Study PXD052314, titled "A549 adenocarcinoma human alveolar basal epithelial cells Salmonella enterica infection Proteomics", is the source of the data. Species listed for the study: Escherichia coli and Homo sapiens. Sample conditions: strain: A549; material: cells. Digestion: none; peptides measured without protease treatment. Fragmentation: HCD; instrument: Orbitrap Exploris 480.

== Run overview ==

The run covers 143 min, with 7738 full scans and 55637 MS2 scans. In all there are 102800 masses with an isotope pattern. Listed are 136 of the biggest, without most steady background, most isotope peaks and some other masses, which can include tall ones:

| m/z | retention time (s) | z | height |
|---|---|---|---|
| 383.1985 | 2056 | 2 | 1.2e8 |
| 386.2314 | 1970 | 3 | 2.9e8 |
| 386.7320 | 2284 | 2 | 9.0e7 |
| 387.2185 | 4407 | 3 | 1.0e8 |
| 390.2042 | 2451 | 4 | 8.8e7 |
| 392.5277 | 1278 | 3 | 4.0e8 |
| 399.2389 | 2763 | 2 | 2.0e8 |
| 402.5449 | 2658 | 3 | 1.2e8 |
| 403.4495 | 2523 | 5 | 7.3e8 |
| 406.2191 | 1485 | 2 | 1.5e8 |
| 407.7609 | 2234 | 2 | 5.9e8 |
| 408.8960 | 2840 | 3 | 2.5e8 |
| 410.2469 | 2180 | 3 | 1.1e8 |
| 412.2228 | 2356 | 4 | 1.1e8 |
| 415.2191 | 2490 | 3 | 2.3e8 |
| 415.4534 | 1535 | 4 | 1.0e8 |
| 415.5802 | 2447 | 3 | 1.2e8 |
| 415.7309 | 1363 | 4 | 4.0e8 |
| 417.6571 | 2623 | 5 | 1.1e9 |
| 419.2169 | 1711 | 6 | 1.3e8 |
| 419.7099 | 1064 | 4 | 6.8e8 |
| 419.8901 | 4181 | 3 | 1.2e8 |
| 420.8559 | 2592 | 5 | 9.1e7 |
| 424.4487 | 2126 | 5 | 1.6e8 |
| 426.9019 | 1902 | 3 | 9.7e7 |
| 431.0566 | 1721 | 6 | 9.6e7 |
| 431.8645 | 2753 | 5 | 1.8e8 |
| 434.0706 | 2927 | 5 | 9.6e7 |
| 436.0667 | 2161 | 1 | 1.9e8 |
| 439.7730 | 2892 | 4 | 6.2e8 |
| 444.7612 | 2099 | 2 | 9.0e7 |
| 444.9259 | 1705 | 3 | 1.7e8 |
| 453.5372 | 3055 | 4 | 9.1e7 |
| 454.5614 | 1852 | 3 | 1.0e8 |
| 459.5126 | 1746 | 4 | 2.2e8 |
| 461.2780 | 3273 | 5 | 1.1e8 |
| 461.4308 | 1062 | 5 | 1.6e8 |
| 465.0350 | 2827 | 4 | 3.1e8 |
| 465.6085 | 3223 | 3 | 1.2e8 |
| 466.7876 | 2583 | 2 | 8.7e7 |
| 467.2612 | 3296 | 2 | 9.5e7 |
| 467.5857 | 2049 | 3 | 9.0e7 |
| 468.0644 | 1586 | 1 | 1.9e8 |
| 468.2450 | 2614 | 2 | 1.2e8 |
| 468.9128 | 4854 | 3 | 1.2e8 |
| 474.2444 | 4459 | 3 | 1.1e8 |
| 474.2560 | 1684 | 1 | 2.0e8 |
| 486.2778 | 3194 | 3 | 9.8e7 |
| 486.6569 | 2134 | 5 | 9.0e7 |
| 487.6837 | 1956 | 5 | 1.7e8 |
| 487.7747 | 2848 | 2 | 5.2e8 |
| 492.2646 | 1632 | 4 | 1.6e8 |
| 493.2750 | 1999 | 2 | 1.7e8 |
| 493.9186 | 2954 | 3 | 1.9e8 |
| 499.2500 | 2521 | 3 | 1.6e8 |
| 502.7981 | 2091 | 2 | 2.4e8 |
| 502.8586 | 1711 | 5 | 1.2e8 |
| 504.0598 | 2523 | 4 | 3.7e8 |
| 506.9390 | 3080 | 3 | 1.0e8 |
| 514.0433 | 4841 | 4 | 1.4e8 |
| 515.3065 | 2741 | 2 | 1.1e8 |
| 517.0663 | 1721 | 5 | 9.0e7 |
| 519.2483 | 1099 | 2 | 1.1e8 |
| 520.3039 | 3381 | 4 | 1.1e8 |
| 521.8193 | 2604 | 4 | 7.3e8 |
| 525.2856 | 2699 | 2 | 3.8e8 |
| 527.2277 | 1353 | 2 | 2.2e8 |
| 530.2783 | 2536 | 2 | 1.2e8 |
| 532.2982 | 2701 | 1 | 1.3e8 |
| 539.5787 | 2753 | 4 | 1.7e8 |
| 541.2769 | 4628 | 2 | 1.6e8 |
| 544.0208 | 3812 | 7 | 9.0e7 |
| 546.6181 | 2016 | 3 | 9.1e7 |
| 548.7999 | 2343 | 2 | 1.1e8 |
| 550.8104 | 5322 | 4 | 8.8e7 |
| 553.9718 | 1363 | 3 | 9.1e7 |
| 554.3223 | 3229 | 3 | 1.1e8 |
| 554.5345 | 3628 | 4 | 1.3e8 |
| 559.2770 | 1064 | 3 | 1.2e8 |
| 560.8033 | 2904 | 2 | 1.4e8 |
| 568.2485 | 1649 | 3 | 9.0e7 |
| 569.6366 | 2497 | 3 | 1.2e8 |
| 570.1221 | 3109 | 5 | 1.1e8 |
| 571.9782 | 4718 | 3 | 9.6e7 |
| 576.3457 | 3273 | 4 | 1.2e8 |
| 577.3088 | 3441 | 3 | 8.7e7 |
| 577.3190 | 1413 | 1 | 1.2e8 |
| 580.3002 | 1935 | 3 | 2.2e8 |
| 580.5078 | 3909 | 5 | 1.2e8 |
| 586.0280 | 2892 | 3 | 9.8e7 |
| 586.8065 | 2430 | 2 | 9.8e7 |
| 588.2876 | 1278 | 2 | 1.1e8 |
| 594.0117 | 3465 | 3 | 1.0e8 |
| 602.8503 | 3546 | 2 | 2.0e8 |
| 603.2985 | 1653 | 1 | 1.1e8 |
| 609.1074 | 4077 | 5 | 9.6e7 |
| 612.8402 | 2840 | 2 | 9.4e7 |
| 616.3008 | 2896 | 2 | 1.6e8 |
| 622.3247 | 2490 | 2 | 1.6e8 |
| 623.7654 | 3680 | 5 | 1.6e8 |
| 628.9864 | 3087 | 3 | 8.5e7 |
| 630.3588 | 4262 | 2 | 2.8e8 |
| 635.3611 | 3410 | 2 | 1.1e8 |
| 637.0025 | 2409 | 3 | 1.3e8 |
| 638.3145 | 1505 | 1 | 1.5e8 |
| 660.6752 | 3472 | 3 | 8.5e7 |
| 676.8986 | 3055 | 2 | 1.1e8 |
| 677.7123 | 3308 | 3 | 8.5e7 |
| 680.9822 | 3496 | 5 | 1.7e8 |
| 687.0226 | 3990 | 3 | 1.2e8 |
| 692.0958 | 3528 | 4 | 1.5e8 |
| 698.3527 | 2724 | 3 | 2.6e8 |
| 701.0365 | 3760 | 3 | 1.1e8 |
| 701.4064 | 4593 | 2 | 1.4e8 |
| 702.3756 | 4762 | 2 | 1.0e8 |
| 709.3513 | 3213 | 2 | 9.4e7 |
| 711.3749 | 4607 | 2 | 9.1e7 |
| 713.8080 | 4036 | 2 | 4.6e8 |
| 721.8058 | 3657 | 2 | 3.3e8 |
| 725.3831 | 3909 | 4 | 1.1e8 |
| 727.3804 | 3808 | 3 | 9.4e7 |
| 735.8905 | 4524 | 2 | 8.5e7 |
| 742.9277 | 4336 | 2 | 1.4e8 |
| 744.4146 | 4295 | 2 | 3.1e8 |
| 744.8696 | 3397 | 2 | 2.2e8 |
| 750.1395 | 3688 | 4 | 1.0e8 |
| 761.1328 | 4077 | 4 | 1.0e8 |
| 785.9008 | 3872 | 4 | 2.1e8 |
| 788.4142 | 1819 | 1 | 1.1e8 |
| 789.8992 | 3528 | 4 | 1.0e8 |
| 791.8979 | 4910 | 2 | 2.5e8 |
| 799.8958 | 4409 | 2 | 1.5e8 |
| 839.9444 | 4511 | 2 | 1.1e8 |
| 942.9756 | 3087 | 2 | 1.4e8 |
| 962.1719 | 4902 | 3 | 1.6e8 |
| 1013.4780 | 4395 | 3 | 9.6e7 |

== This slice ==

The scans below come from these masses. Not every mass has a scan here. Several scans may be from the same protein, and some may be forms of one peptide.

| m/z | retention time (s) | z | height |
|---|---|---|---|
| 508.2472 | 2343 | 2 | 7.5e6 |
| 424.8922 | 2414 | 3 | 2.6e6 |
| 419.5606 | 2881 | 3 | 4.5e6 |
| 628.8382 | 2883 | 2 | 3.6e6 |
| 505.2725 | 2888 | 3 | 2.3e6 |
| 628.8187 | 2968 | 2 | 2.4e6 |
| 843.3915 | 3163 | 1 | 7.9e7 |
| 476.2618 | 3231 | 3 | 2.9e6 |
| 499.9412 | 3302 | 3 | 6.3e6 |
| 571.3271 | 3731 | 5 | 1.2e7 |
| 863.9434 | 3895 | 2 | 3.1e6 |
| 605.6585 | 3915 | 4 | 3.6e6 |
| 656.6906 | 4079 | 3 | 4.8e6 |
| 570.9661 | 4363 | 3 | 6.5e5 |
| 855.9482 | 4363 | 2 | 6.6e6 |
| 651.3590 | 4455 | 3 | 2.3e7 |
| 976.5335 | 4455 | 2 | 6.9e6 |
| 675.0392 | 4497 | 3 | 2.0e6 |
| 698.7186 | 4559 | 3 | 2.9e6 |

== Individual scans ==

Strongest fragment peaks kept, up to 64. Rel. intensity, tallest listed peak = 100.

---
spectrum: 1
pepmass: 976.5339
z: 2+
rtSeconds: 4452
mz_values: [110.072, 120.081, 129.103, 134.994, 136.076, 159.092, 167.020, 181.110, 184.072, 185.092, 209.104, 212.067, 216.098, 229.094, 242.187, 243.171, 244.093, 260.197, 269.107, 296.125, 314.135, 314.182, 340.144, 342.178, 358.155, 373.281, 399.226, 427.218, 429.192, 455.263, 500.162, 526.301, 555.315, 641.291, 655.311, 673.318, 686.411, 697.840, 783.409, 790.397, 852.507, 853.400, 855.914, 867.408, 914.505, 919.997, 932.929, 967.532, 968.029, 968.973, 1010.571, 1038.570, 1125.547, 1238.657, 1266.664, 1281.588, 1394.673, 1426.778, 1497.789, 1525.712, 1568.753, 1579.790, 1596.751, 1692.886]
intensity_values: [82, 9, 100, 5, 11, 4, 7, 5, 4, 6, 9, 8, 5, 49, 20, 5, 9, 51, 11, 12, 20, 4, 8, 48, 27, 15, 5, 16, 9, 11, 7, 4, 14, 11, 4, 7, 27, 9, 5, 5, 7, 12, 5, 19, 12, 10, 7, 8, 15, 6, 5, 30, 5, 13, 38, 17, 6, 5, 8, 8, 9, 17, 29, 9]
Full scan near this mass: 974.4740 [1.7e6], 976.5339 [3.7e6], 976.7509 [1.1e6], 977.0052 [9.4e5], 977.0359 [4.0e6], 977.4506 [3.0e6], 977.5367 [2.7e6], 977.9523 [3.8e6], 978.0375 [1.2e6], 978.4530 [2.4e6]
Ion assignments:
260.197,y2 +KL
373.281,y3 +L
686.411,y6 +PSE
914.505,y8 +PM
1426.778,y13
229.094,b2 +NN
342.178,b3 +L
455.263,b4 +L
526.301,b5 +A
852.507,b8 +GLR
1038.570,b10 +GE
1266.664,b12 +PM
1579.790,b15 +PSE
790.397,b15²⁺
1692.886,b16 +L
242.187,y2-H2O
243.171,y2-NH3
1238.657,y11-H2O
212.067,b2-NH3
314.182,a3
1010.571,a10
967.532,prec-H2O²⁺
968.029,prec-NH3²⁺
185.092,int. PS
296.125,int. PSE-H2O
314.135,int. PSE
427.218,int. PSEL
555.315,int. PSELK
655.311,int. PMPSEL
Ranking:
1. NNLLAGLRGEPMPSELKL [99%]
Source protein: Glyoxylate reductase/hydroxypyruvate reductase (GRHPR, Q9UBQ7)
Further peaks fit a co-eluting peptide: NEFGYSNRVVDLMAHMA [z=2] - b2 244.093, y3 358.155, y4 429.192, y6 673.318, b11 1281.588, b12 1394.673, b13 1525.712, b14 1596.751

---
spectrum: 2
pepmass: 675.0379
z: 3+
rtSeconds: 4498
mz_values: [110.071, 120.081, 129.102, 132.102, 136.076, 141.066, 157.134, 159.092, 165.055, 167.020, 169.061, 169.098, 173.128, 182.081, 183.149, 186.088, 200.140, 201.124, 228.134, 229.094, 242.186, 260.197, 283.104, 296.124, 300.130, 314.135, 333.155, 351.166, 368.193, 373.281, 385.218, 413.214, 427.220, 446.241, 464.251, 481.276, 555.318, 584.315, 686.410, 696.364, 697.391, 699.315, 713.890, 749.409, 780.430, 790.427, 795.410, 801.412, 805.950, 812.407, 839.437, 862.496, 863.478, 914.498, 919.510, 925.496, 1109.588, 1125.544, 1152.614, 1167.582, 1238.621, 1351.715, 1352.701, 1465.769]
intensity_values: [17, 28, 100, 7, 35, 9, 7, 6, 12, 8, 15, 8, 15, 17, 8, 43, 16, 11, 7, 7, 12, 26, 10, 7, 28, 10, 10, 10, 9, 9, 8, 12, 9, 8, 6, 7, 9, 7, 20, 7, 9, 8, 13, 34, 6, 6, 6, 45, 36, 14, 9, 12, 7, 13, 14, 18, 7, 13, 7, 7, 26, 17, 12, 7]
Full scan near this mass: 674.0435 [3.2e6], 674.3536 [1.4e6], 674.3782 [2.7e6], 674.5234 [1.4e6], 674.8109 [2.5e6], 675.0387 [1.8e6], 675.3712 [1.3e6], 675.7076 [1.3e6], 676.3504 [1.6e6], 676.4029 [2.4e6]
Relative to scan 1, the neutral mass is about 71.04 Da heavier. Shared peaks include that scan's y2, y3, y6 and y8. Moved by the same mass: that scan's b2 to 300.130 (b3 here), b3 to 413.214 (b4 here).
Ion assignments:
132.102,y1 +L
260.197,y2 +K
373.281,y3 +L
686.410,y6 +PSE
914.498,y8 +PM
713.890,y13²⁺
749.409,y14²⁺ +A
805.950,y15²⁺ +L
862.496,y16²⁺ +L
919.510,y17²⁺ +N
186.088,b2 +AN
300.130,b3 +N
413.214,b4 +L
242.186,y2-H2O
169.061,b2-NH3
283.104,b3-NH3
385.218,a4
296.124,int. PSE-H2O
314.135,int. PSE
427.220,int. PSEL
Ranking:
1. ANNLLAGLRGEPMPSELKL [99%]
Source protein: Glyoxylate reductase/hydroxypyruvate reductase (GRHPR, Q9UBQ7)

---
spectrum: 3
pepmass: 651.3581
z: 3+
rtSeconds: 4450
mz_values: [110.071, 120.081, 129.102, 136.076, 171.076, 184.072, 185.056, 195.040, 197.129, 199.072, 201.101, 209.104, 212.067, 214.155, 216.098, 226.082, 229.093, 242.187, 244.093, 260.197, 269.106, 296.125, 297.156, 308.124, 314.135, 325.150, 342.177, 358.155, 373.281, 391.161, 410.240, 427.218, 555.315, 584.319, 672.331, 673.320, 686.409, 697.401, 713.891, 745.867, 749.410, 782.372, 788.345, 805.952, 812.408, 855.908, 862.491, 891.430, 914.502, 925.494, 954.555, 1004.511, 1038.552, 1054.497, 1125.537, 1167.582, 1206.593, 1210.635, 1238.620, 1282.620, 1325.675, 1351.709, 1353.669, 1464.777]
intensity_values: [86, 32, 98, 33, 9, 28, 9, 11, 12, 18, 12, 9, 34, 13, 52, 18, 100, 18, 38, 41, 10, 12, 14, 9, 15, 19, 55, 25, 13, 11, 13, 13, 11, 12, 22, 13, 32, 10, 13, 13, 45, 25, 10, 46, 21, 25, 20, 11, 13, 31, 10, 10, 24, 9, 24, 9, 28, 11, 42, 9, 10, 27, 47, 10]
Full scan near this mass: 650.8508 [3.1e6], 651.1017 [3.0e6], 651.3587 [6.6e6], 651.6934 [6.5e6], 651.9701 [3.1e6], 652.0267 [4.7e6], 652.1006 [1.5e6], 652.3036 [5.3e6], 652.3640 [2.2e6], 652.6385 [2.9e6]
The same neutral mass as scan 1, at another charge and at about the same time. The peaks in common include scan 1's b2, b3, y2, y3, y6 and y8.
Ion assignments:
260.197,y2 +KL
373.281,y3 +L
686.409,y6 +PSE
914.502,y8 +PM
713.891,y13²⁺
749.410,y14²⁺ +A
805.952,y15²⁺ +L
862.491,y16²⁺ +L
229.093,b2 +NN
342.177,b3 +L
242.187,y2-H2O
212.067,b2-NH3
325.150,b3-NH3
201.101,a2
296.125,int. PSE-H2O
314.135,int. PSE
427.218,int. PSEL
555.315,int. PSELK
Ranking:
1. NNLLAGLRGEPMPSELKL [90%]
Source protein: Glyoxylate reductase/hydroxypyruvate reductase (GRHPR, Q9UBQ7)
Further peaks fit a co-eluting peptide: NEFGYSNRVVDLMAHMA [z=3] - b2 244.093, y3 358.155, b3 391.161, y6 673.320, y7 788.345

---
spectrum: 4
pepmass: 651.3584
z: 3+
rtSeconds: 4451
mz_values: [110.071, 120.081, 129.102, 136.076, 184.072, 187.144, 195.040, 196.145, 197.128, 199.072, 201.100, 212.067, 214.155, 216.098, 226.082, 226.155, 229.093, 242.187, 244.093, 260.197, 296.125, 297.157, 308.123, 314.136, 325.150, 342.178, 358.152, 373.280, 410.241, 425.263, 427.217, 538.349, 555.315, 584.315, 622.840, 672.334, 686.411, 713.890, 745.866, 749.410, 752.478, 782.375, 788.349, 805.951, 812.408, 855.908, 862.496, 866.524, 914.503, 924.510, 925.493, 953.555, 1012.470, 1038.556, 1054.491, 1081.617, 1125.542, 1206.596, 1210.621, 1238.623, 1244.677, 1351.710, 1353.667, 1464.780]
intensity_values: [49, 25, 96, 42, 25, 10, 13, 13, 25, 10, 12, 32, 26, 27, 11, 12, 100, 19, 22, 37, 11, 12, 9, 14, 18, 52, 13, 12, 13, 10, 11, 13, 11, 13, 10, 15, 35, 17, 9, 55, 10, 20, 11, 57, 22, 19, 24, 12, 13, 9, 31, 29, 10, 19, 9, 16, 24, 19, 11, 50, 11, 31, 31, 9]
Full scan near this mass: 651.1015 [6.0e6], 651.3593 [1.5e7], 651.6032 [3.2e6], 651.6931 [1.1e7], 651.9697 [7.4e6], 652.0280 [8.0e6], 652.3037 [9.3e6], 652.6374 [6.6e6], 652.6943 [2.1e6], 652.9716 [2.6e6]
Same neutral mass as scan 1, at another charge and at about the same time. Shared peaks include scan 1's b2, b3, y2, y3, y6 and y8.
Ion assignments:
260.197,y2 +KL
373.280,y3 +L
187.144,y3²⁺
686.411,y6 +PSE
914.503,y8 +PM
713.890,y13²⁺
749.410,y14²⁺ +A
805.951,y15²⁺ +L
862.496,y16²⁺ +L
229.093,b2 +NN
342.178,b3 +L
242.187,y2-H2O
212.067,b2-NH3
325.150,b3-NH3
201.100,a2
296.125,int. PSE-H2O
314.136,int. PSE
427.217,int. PSEL
555.315,int. PSELK
Ranking:
1. NNLLAGLRGEPMPSELKL [90%]
Source protein: Glyoxylate reductase/hydroxypyruvate reductase (GRHPR, Q9UBQ7)
Further peaks fit a co-eluting peptide: QLPKFQDGDLTLYQSNTILRHL [z=4] - y3 425.263, y4 538.349, y6 752.478, y7 866.524, y8 953.555, y9 1081.617, y10 1244.677

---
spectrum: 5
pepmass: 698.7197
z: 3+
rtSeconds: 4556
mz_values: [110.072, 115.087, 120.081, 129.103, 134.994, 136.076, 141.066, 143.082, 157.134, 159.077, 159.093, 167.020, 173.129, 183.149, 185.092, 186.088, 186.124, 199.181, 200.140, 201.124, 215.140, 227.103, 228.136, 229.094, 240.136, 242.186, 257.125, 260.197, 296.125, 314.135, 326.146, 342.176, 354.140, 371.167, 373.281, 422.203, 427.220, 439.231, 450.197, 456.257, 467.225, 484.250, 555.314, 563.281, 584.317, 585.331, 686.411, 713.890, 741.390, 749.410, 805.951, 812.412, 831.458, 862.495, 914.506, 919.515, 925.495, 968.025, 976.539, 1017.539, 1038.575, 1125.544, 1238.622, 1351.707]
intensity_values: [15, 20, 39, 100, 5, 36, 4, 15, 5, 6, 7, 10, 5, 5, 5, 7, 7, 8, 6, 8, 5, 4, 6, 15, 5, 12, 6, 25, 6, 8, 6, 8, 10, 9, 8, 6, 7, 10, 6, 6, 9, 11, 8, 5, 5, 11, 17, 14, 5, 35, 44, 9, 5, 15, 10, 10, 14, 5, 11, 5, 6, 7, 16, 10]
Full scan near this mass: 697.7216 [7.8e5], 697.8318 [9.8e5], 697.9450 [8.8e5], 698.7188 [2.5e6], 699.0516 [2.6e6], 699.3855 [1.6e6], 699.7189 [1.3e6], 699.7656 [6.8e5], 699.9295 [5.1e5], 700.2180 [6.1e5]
Against scan 2, this peptide measures about 71.05 Da heavier. The peaks in common include that scan's y3, y6, y8, y13²⁺, y14²⁺, y15²⁺, y16²⁺ and y17²⁺. Moved by the same mass: scan 2's b3 to 371.167 (b4 here), b4 to 484.250 (b5 here).
Ion assignments:
260.197,y2 +KL
373.281,y3 +L
686.411,y6 +PSE
914.506,y8 +PM
713.890,y13²⁺
749.410,y14²⁺ +A
805.951,y15²⁺ +L
862.495,y16²⁺ +L
919.515,y17²⁺ +N
976.539,y18²⁺ +N
143.082,b2 +AA
257.125,b3 +N
371.167,b4 +N
484.250,b5 +L
242.186,y2-H2O
968.025,y18-NH3²⁺
354.140,b4-NH3
467.225,b5-NH3
115.087,a2
456.257,a5
296.125,int. PSE-H2O
314.135,int. PSE
342.176,int. NNL
427.220,int. PSEL
555.314,int. PSELK
Ranking:
1. AANNLLAGLRGEPMPSELKL [99%]
Source protein: Glyoxylate reductase/hydroxypyruvate reductase (GRHPR, Q9UBQ7)

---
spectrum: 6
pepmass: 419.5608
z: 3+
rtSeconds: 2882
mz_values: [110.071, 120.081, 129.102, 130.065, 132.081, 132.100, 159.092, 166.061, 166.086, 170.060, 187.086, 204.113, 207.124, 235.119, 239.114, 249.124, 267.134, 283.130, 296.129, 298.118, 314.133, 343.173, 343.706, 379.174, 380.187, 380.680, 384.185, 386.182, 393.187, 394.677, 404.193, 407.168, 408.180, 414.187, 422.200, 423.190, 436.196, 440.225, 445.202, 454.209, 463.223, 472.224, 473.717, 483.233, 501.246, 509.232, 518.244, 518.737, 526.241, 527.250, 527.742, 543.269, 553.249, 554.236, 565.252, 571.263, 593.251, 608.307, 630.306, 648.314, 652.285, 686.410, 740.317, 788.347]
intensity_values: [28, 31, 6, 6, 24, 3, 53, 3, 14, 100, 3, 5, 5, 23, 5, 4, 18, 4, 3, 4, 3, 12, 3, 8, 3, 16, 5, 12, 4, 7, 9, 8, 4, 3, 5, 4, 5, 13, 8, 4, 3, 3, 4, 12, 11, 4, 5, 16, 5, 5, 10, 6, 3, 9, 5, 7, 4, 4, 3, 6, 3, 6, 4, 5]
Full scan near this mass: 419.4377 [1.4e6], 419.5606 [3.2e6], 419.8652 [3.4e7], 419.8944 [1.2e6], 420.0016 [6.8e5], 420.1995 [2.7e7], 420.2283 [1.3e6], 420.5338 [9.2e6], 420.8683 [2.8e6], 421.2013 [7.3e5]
Relative to scan 1, the neutral mass is about 695.39 Da lighter. Recurring here: that scan's y6. Shifted by that mass: that scan's b10 to 343.173 (b3 here), b12 to 571.263 (b5 here).
Ion assignments:
132.100,y1 +L
686.410,y6
343.706,y6²⁺
343.173,b3 +RGE
440.225,b4 +P
571.263,b5 +M
553.249,b5-H2O
554.236,b5-NH3
543.269,a5
Ranking:
1. RGEPMPSELKL [90%]
Source protein: Glyoxylate reductase/hydroxypyruvate reductase (GRHPR, Q9UBQ7)

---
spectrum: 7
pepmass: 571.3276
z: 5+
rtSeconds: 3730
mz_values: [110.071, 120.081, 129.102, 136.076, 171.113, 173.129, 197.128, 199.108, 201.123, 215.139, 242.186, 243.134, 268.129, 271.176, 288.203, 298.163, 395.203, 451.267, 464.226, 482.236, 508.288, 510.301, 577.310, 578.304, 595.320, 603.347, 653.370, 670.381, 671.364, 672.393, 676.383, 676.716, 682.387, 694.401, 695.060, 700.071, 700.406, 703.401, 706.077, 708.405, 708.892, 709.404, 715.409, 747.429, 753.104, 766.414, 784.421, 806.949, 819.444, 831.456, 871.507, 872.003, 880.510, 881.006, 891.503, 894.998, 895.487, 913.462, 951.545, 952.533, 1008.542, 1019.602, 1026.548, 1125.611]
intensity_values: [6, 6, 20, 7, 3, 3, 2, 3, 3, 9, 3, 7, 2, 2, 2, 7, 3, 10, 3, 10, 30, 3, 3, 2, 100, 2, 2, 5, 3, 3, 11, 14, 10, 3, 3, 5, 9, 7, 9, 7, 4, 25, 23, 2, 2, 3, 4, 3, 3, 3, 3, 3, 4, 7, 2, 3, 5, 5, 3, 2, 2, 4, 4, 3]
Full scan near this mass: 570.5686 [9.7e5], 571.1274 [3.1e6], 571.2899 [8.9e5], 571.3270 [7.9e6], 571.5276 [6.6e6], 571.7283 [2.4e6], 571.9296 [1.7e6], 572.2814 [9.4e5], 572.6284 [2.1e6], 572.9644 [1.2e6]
Ion assignments: none
Ranking: no peptide assigned

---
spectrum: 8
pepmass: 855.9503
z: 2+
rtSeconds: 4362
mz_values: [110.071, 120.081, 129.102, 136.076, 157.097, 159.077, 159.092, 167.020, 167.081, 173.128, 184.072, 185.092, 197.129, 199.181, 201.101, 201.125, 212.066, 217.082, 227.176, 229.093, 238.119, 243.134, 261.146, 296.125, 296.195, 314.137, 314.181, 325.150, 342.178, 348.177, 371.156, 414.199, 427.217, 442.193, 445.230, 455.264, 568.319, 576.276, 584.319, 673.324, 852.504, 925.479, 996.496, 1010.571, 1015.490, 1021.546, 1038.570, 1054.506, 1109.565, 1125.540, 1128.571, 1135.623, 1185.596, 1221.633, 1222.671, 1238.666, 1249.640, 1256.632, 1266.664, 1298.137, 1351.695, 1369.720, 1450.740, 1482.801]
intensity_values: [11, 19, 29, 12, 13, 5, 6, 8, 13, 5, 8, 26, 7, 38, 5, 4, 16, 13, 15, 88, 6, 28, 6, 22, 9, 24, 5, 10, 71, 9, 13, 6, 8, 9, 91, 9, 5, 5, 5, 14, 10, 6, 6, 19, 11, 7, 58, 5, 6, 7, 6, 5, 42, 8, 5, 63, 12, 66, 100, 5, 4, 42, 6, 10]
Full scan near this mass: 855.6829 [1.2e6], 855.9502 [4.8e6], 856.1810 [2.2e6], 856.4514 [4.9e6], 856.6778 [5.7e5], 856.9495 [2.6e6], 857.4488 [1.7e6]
Relative to scan 3, the neutral mass is about 241.17 Da lighter. The peaks in common include scan 3's b2 and b3. Moved by the same mass: scan 3's y8 to 673.324 (y6 here).
Ion assignments:
261.146,y2 +EL
348.177,y3 +S
445.230,y4 +P
576.276,y5 +M
673.324,y6 +P
1015.490,y9 +RGE
1128.571,y10 +L
1185.596,y11 +G
1256.632,y12 +A
1369.720,y13 +L
1482.801,y14 +L
229.093,b2 +NN
342.178,b3 +L
455.264,b4 +L
852.504,b8
1038.570,b10 +GE
1135.623,b11 +P
568.319,b11²⁺
1266.664,b12 +M
1450.740,b14 +PS
243.134,y2-H2O
427.217,y4-H2O
1351.695,y13-H2O
212.066,b2-NH3
325.150,b3-NH3
1021.546,b10-NH3
1249.640,b12-NH3
201.101,a2
314.181,a3
1010.571,a10
1238.666,a12
157.097,int. PS-CO
167.081,int. PS-H2O
185.092,int. PS
199.181,int. LL-CO
217.082,int. SE
227.176,int. LL
296.125,int. PSE-H2O
314.137,int. PSE
Ranking:
1. NNLLAGLRGEPMPSEL [90%]
Source protein: Glyoxylate reductase/hydroxypyruvate reductase (GRHPR, Q9UBQ7)

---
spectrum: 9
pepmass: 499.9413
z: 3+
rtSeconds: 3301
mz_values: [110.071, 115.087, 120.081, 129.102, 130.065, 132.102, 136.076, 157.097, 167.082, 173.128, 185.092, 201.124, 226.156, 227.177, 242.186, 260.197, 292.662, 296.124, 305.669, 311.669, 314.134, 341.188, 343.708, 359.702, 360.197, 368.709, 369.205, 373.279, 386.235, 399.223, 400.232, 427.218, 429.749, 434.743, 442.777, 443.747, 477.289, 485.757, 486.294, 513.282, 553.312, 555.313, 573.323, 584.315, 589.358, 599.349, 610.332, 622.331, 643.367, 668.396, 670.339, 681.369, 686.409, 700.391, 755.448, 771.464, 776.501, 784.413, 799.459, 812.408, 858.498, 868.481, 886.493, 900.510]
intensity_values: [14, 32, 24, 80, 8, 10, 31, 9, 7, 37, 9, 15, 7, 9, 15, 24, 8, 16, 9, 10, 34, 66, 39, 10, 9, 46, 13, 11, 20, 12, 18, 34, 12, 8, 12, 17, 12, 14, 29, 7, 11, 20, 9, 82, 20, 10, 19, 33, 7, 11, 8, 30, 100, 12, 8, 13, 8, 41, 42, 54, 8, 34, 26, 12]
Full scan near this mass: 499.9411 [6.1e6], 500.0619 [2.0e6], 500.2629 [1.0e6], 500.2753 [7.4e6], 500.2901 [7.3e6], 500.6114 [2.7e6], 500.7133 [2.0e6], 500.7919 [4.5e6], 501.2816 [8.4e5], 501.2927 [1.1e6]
Relative to scan 6, this peptide measures about 241.14 Da heavier. Recurring here: that scan's y1, y6 and y6²⁺. Shifted by that mass: scan 6's b3 to 584.315 (b6 here), b4 to 681.369 (b7 here), b5 to 812.408 (b8 here).
Ion assignments:
132.102,y1 +L
260.197,y2 +K
373.279,y3 +L
589.358,y5 +SE
686.409,y6 +P
343.708,y6²⁺
584.315,b6
292.662,b6²⁺
681.369,b7 +P
341.188,b7²⁺
812.408,b8 +M
242.186,y2-H2O
668.396,y6-H2O
784.413,a8
296.124,int. PSE-H2O
314.134,int. PSE
427.218,int. PSEL
555.313,int. PSELK
Ranking:
1. AGLRGEPMPSELKL [99%]
Source protein: Glyoxylate reductase/hydroxypyruvate reductase (GRHPR, Q9UBQ7)

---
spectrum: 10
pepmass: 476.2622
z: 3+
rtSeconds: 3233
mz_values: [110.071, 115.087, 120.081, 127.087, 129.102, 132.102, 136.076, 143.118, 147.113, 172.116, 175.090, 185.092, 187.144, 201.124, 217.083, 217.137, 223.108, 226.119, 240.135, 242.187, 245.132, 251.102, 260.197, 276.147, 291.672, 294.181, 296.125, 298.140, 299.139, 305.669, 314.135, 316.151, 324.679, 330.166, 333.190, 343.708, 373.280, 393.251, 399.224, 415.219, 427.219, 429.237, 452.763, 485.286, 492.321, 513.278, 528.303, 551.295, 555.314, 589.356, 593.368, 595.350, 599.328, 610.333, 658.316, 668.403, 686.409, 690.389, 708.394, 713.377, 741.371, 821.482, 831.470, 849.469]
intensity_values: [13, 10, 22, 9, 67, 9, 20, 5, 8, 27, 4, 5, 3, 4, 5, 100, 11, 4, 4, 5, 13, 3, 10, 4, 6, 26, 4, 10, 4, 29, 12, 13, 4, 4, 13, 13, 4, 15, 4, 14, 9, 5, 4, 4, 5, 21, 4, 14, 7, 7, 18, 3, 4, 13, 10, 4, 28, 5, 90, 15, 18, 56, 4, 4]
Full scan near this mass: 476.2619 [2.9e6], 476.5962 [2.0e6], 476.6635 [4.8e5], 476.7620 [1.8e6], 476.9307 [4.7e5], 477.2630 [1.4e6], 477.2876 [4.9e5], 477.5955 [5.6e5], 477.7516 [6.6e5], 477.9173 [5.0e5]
Compared with scan 9, this peptide measures about 71.04 Da lighter. Shared peaks include scan 9's y1, y2, y3, y5, y6 and y6²⁺. Moved by the same mass, divided by the ion's charge: that scan's b6 to 513.278 (b5 here), b7 to 610.333 (b6 here), b7²⁺ to 305.669 (b6²⁺ here), b8 to 741.371 (b7 here).
Ion assignments:
132.102,y1 +L
260.197,y2 +K
373.280,y3 +L
187.144,y3²⁺
589.356,y5 +SE
686.409,y6 +P
343.708,y6²⁺
513.278,b5
610.333,b6 +P
305.669,b6²⁺
741.371,b7 +M
242.187,y2-H2O
668.403,y6-H2O
143.118,a2
485.286,a5
713.377,a7
Ranking:
1. GLRGEPMPSELKL [99%]
Source protein: Glyoxylate reductase/hydroxypyruvate reductase (GRHPR, Q9UBQ7)
Further peaks fit a co-eluting peptide: MLDTVVFK [z=2] - y1 147.113, b2 245.132, y2 294.181, y3 393.251, y4 492.321, y5 593.368, y6 708.394, y7 821.482

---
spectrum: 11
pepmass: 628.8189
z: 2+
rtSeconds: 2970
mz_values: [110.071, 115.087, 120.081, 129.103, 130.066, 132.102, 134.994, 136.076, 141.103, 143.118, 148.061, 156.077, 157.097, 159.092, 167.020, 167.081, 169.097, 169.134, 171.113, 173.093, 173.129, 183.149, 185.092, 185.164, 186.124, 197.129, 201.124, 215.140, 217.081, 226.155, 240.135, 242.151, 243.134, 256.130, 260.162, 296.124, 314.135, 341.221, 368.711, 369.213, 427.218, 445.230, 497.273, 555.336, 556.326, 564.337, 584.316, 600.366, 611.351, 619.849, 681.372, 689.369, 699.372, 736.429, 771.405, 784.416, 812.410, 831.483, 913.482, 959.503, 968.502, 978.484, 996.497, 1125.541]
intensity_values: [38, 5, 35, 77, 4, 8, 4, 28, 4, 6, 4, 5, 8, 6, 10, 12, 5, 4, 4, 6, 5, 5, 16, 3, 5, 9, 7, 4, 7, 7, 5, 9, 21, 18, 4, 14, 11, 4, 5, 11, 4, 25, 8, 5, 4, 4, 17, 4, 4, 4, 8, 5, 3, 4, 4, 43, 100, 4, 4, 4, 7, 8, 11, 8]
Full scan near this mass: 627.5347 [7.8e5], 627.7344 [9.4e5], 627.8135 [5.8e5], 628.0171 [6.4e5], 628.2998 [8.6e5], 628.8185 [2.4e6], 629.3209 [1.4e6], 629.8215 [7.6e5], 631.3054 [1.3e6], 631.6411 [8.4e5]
Relative to scan 9, this peptide measures about 241.18 Da lighter. The peaks in common include that scan's b6, b7, b8 and y1. Moved by the same mass: that scan's y6 to 445.230 (y4 here).
Ion assignments:
132.102,y1 +L
445.230,y4 +PSE
242.151,b3 +AGL
584.316,b6 +RGE
681.372,b7 +P
812.410,b8 +M
996.497,b10 +PS
1125.541,b11 +E
243.134,y2-H2O
427.218,y4-H2O
978.484,b10-H2O
784.416,a8
968.502,a10
296.124,int. PSE-H2O
314.135,int. PSE
Ranking:
1. AGLRGEPMPSEL [95%]
Source protein: Glyoxylate reductase/hydroxypyruvate reductase (GRHPR, Q9UBQ7)

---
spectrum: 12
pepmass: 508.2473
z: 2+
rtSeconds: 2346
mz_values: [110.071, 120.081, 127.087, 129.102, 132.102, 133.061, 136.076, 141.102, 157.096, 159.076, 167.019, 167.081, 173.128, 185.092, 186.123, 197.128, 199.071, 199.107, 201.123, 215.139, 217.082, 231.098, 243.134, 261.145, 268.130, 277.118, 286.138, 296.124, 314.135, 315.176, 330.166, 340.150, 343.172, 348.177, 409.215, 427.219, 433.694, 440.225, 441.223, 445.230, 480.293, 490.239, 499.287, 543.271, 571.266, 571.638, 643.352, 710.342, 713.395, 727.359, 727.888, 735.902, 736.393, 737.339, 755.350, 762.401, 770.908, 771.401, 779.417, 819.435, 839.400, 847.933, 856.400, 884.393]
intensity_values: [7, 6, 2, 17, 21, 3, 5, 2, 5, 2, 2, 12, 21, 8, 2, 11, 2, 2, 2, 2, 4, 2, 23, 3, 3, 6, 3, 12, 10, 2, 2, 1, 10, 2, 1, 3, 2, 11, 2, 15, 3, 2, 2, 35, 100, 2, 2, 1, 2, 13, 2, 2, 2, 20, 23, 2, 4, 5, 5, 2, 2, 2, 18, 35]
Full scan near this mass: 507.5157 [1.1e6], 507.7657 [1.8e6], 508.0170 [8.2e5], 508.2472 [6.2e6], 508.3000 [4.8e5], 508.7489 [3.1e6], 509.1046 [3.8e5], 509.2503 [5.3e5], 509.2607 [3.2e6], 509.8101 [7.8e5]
Against scan 11, this peptide measures about 241.14 Da lighter. Recurring here: scan 11's y1 and y4. Moved by the same mass: that scan's b6 to 343.172 (b3 here), b7 to 440.225 (b4 here), b8 to 571.266 (b5 here), b10 to 755.350 (b7 here), b11 to 884.393 (b8 here).
Ion assignments:
132.102,y1 +L
261.145,y2 +E
348.177,y3 +S
445.230,y4 +P
343.172,b3 +RGE
440.225,b4 +P
571.266,b5 +M
286.138,b5²⁺
755.350,b7 +PS
884.393,b8 +E
243.134,y2-H2O
330.166,y3-H2O
427.219,y4-H2O
737.339,b7-H2O
433.694,b8-H2O²⁺
315.176,a3
543.271,a5
727.359,a7
856.400,a8
157.096,int. PS-CO
167.081,int. PS-H2O
185.092,int. PS
199.071,int. SE-H2O
217.082,int. SE
296.124,int. PSE-H2O
314.135,int. PSE
Ranking:
1. RGEPMPSEL [99%]
Source protein: Glyoxylate reductase/hydroxypyruvate reductase (GRHPR, Q9UBQ7)

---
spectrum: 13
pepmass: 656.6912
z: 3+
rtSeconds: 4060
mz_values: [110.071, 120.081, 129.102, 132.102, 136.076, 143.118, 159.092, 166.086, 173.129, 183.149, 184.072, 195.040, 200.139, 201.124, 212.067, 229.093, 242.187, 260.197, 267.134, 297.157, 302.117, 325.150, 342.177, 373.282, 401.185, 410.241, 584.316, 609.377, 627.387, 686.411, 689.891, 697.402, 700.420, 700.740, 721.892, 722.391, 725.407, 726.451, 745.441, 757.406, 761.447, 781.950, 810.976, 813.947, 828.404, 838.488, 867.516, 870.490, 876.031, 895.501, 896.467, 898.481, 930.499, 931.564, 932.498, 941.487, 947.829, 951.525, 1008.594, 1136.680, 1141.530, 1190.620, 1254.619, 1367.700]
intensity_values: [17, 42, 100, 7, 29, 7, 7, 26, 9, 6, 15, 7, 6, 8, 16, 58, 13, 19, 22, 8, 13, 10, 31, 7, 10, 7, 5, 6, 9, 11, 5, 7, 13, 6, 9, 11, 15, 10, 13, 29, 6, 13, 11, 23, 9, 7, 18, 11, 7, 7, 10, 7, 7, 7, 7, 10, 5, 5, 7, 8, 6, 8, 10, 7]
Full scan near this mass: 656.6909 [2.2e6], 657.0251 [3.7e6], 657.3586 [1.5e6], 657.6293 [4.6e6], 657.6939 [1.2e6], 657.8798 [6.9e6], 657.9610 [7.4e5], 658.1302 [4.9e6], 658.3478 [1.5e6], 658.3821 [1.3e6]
Relative to scan 4, the neutral mass is about 16.00 Da heavier. Recurring here: scan 4's b2, b3, y2, y3 and y6. Shifted by that mass, divided by the ion's charge: scan 4's y8 to 930.499, y13²⁺ to 721.892, y14²⁺ to 757.406, y15²⁺ to 813.947, y16²⁺ to 870.490.
Ion assignments:
132.102,y1 +L
260.197,y2 +K
373.282,y3 +L
686.411,y6 +PSE
930.499,y8 +PM[+15.9949]
721.892,y13²⁺
757.406,y14²⁺ +A
813.947,y15²⁺ +L
870.490,y16²⁺ +L
229.093,b2 +NN
342.177,b3 +L
242.187,y2-H2O
689.891,y13-CH4SO²⁺
725.407,y14-CH4SO²⁺
781.950,y15-CH4SO²⁺
838.488,y16-CH4SO²⁺
212.067,b2-NH3
325.150,b3-NH3
722.391,y13²⁺ M+1
Ranking:
1. NNLLAGLRGEPM[+15.9949]PSELKL [99%]
Source protein: Glyoxylate reductase/hydroxypyruvate reductase (GRHPR, Q9UBQ7)

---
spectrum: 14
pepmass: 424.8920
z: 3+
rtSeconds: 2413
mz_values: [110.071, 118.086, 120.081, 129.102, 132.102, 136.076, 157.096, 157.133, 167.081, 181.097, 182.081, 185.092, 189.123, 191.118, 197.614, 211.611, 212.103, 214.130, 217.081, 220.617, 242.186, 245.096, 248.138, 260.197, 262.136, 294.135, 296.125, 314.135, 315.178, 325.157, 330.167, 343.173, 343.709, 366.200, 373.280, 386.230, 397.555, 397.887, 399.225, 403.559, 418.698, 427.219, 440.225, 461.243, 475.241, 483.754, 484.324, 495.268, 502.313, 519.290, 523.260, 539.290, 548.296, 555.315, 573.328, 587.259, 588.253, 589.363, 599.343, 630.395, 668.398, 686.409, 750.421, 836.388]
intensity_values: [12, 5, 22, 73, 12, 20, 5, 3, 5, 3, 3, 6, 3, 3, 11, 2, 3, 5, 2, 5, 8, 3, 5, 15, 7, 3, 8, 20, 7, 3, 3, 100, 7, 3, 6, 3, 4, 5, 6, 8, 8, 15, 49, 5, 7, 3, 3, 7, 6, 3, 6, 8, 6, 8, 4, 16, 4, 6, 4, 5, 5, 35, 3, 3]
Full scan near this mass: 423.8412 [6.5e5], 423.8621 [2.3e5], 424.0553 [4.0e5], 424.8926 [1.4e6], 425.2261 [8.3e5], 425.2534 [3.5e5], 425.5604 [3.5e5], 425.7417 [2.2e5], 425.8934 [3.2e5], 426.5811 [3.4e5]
Compared with scan 6, this peptide measures about 15.99 Da heavier. The peaks in common include scan 6's b3, b4, y1, y6 and y6²⁺. Moved by the same mass: scan 6's b5 to 587.259.
Ion assignments:
132.102,y1 +L
260.197,y2 +K
373.280,y3 +L
686.409,y6 +PSE
343.709,y6²⁺
214.130,b2 +RG
343.173,b3 +E
440.225,b4 +P
220.617,b4²⁺
587.259,b5 +M[+15.9949]
294.135,b5²⁺
242.186,y2-H2O
668.398,y6-H2O
211.611,b4-H2O²⁺
212.103,b4-NH3²⁺
523.260,b5-CH4SO
836.388,b8-CH4SO
315.178,a3
403.559,prec-CH4SO³⁺
157.096,int. PS-CO
167.081,int. PS-H2O
185.092,int. PS
217.081,int. SE
245.096,int. PM[+15.9949]
296.125,int. PSE-H2O
314.135,int. PSE
330.167,int. SEL
427.219,int. PSEL
555.315,int. PSELK
Ranking:
1. RGEPM[+15.9949]PSELKL [99%]
Source protein: Glyoxylate reductase/hydroxypyruvate reductase (GRHPR, Q9UBQ7)

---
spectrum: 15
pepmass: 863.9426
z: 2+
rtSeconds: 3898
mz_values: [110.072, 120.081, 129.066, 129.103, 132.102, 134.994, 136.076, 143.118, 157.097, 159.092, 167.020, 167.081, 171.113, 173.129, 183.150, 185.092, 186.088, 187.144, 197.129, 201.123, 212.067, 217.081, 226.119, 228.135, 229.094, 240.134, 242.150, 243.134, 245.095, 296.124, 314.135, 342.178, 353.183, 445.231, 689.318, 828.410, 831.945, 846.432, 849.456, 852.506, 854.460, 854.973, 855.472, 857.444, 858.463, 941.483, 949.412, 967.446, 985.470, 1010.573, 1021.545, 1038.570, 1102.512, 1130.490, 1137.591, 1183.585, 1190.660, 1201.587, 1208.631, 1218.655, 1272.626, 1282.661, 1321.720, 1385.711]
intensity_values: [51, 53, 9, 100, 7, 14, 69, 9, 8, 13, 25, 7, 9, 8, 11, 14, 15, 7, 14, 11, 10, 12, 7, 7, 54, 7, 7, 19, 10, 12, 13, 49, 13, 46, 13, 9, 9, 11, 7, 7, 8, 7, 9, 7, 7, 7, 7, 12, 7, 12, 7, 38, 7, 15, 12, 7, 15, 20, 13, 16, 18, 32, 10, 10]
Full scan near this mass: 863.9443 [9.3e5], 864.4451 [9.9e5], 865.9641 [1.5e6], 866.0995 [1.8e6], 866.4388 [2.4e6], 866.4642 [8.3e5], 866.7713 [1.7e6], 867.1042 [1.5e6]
Against scan 8, the neutral mass is about 15.98 Da heavier. Recurring here: scan 8's b2, b3, b8, b10 and y4. Shifted by that mass: scan 8's b12 to 1282.661, y6 to 689.318, y11 to 1201.587, y12 to 1272.626, y13 to 1385.711.
Ion assignments:
132.102,y1 +L
445.231,y4 +PSE
689.318,y6 +PM[+15.9949]
1201.587,y11
1272.626,y12 +A
1385.711,y13 +L
229.094,b2 +NN
342.178,b3 +L
852.506,b8
1038.570,b10 +GE
1282.661,b12 +PM[+15.9949]
243.134,y2-H2O
1137.591,y11-CH4SO
1183.585,y11-H2O
1208.631,y12-CH4SO
1321.720,y13-CH4SO
212.067,b2-NH3
1021.545,b10-NH3
1218.655,b12-CH4SO
1010.573,a10
831.945,prec-CH4SO²⁺
242.150,int. LAG
296.124,int. PSE-H2O
314.135,int. PSE
Ranking:
1. NNLLAGLRGEPM[+15.9949]PSEL [99%]
Source protein: Glyoxylate reductase/hydroxypyruvate reductase (GRHPR, Q9UBQ7)

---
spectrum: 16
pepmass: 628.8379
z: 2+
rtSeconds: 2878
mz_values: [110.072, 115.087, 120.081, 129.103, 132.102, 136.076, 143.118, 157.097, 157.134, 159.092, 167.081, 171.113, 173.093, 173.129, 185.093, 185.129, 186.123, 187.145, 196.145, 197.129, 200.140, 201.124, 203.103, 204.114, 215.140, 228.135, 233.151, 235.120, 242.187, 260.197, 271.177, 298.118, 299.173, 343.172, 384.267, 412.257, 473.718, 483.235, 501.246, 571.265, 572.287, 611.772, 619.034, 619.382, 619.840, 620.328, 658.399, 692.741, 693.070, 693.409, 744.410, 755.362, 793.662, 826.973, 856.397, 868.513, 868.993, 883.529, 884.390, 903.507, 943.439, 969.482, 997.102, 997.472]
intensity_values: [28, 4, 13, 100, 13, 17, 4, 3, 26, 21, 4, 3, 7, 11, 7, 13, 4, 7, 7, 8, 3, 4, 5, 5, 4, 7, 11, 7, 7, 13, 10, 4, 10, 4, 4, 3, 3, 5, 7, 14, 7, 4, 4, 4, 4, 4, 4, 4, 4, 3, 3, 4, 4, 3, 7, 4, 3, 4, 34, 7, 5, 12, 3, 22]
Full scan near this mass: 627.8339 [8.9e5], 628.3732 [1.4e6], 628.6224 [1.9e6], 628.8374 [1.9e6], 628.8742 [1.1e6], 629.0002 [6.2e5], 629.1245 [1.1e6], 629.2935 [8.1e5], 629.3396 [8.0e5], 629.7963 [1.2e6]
The same neutral mass as scan 6, at another charge and at about the same time. Recurring here: that scan's b3, b5 and y1.
Ion assignments:
132.102,y1 +L
260.197,y2 +K
343.172,b3 +RGE
571.265,b5 +PM
755.362,b7 +PS
884.390,b8 +E
997.472,b9 +L
242.187,y2-H2O
856.397,a8
969.482,a9
619.840,prec-H2O²⁺
620.328,prec-NH3²⁺
Ranking:
1. RGEPMPSELKL [99%]
Source protein: Glyoxylate reductase/hydroxypyruvate reductase (GRHPR, Q9UBQ7)

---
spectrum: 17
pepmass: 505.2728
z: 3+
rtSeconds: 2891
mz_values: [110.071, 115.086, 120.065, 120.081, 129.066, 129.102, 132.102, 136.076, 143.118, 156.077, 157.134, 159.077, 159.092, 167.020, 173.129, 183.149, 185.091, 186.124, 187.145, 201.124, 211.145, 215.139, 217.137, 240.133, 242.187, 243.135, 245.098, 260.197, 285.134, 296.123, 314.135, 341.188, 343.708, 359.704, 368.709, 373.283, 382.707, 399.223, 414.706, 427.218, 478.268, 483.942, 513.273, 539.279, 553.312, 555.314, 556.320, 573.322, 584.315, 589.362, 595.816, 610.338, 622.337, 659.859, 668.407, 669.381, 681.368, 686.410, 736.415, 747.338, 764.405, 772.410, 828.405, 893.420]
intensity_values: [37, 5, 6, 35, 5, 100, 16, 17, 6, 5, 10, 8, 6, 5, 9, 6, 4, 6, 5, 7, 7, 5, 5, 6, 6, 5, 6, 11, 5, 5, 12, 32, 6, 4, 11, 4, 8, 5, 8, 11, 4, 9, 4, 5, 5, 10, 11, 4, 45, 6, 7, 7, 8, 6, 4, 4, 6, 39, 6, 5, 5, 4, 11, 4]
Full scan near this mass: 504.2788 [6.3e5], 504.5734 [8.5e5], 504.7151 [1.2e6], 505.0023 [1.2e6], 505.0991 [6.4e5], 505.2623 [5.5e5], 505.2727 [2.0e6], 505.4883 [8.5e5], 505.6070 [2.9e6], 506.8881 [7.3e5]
Relative to scan 9, the neutral mass is about 15.99 Da heavier. Shared peaks include scan 9's b7, b7²⁺, y1, y2, y3, y5, y6 and y6²⁺. Moved by the same mass: that scan's b8 to 828.405.
Ion assignments:
132.102,y1 +L
260.197,y2 +K
373.283,y3 +L
187.145,y3²⁺
589.362,y5 +SE
686.410,y6 +P
343.708,y6²⁺
129.066,b2 +AG
584.315,b6
681.368,b7 +P
341.188,b7²⁺
828.405,b8 +M[+15.9949]
414.706,b8²⁺
242.187,y2-H2O
669.381,y6-NH3
764.405,b8-CH4SO
556.320,a6
483.942,prec-CH4SO³⁺
296.123,int. PSE-H2O
314.135,int. PSE
427.218,int. PSEL
555.314,int. PSELK
Ranking:
1. AGLRGEPM[+15.9949]PSELKL [99%]
Source protein: Glyoxylate reductase/hydroxypyruvate reductase (GRHPR, Q9UBQ7)

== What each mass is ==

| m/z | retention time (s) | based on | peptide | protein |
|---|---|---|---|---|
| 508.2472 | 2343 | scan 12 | RGEPMPSEL | GRHPR |
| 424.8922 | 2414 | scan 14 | RGEPM[+15.9949]PSELKL | GRHPR |
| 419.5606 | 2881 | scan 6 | RGEPMPSELKL | GRHPR |
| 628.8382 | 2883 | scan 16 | RGEPMPSELKL | GRHPR |
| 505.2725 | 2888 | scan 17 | AGLRGEPM[+15.9949]PSELKL | GRHPR |
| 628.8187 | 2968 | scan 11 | AGLRGEPMPSEL | GRHPR |
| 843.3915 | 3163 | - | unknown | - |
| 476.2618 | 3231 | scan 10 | GLRGEPMPSELKL | GRHPR |
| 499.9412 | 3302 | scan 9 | AGLRGEPMPSELKL | GRHPR |
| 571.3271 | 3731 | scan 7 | unknown | - |
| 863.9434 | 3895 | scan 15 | NNLLAGLRGEPM[+15.9949]PSEL | GRHPR |
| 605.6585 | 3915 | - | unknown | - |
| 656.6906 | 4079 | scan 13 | NNLLAGLRGEPM[+15.9949]PSELKL | GRHPR |
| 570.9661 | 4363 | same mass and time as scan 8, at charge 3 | NNLLAGLRGEPMPSEL | GRHPR |
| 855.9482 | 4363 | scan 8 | NNLLAGLRGEPMPSEL | GRHPR |
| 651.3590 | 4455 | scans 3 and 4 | NNLLAGLRGEPMPSELKL | GRHPR |
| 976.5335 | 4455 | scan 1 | NNLLAGLRGEPMPSELKL | GRHPR |
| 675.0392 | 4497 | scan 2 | ANNLLAGLRGEPMPSELKL | GRHPR |
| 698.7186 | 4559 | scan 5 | AANNLLAGLRGEPMPSELKL | GRHPR |

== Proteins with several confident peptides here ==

- Scans 1, 2, 3, 4, 5, 6, 8, 9, 10, 11, 12, 13, 14, 15, 16 and 17: 9 peptides of Glyoxylate reductase/hydroxypyruvate reductase (GRHPR, Q9UBQ7). These scans cover residues 309-328 of its 328 residues.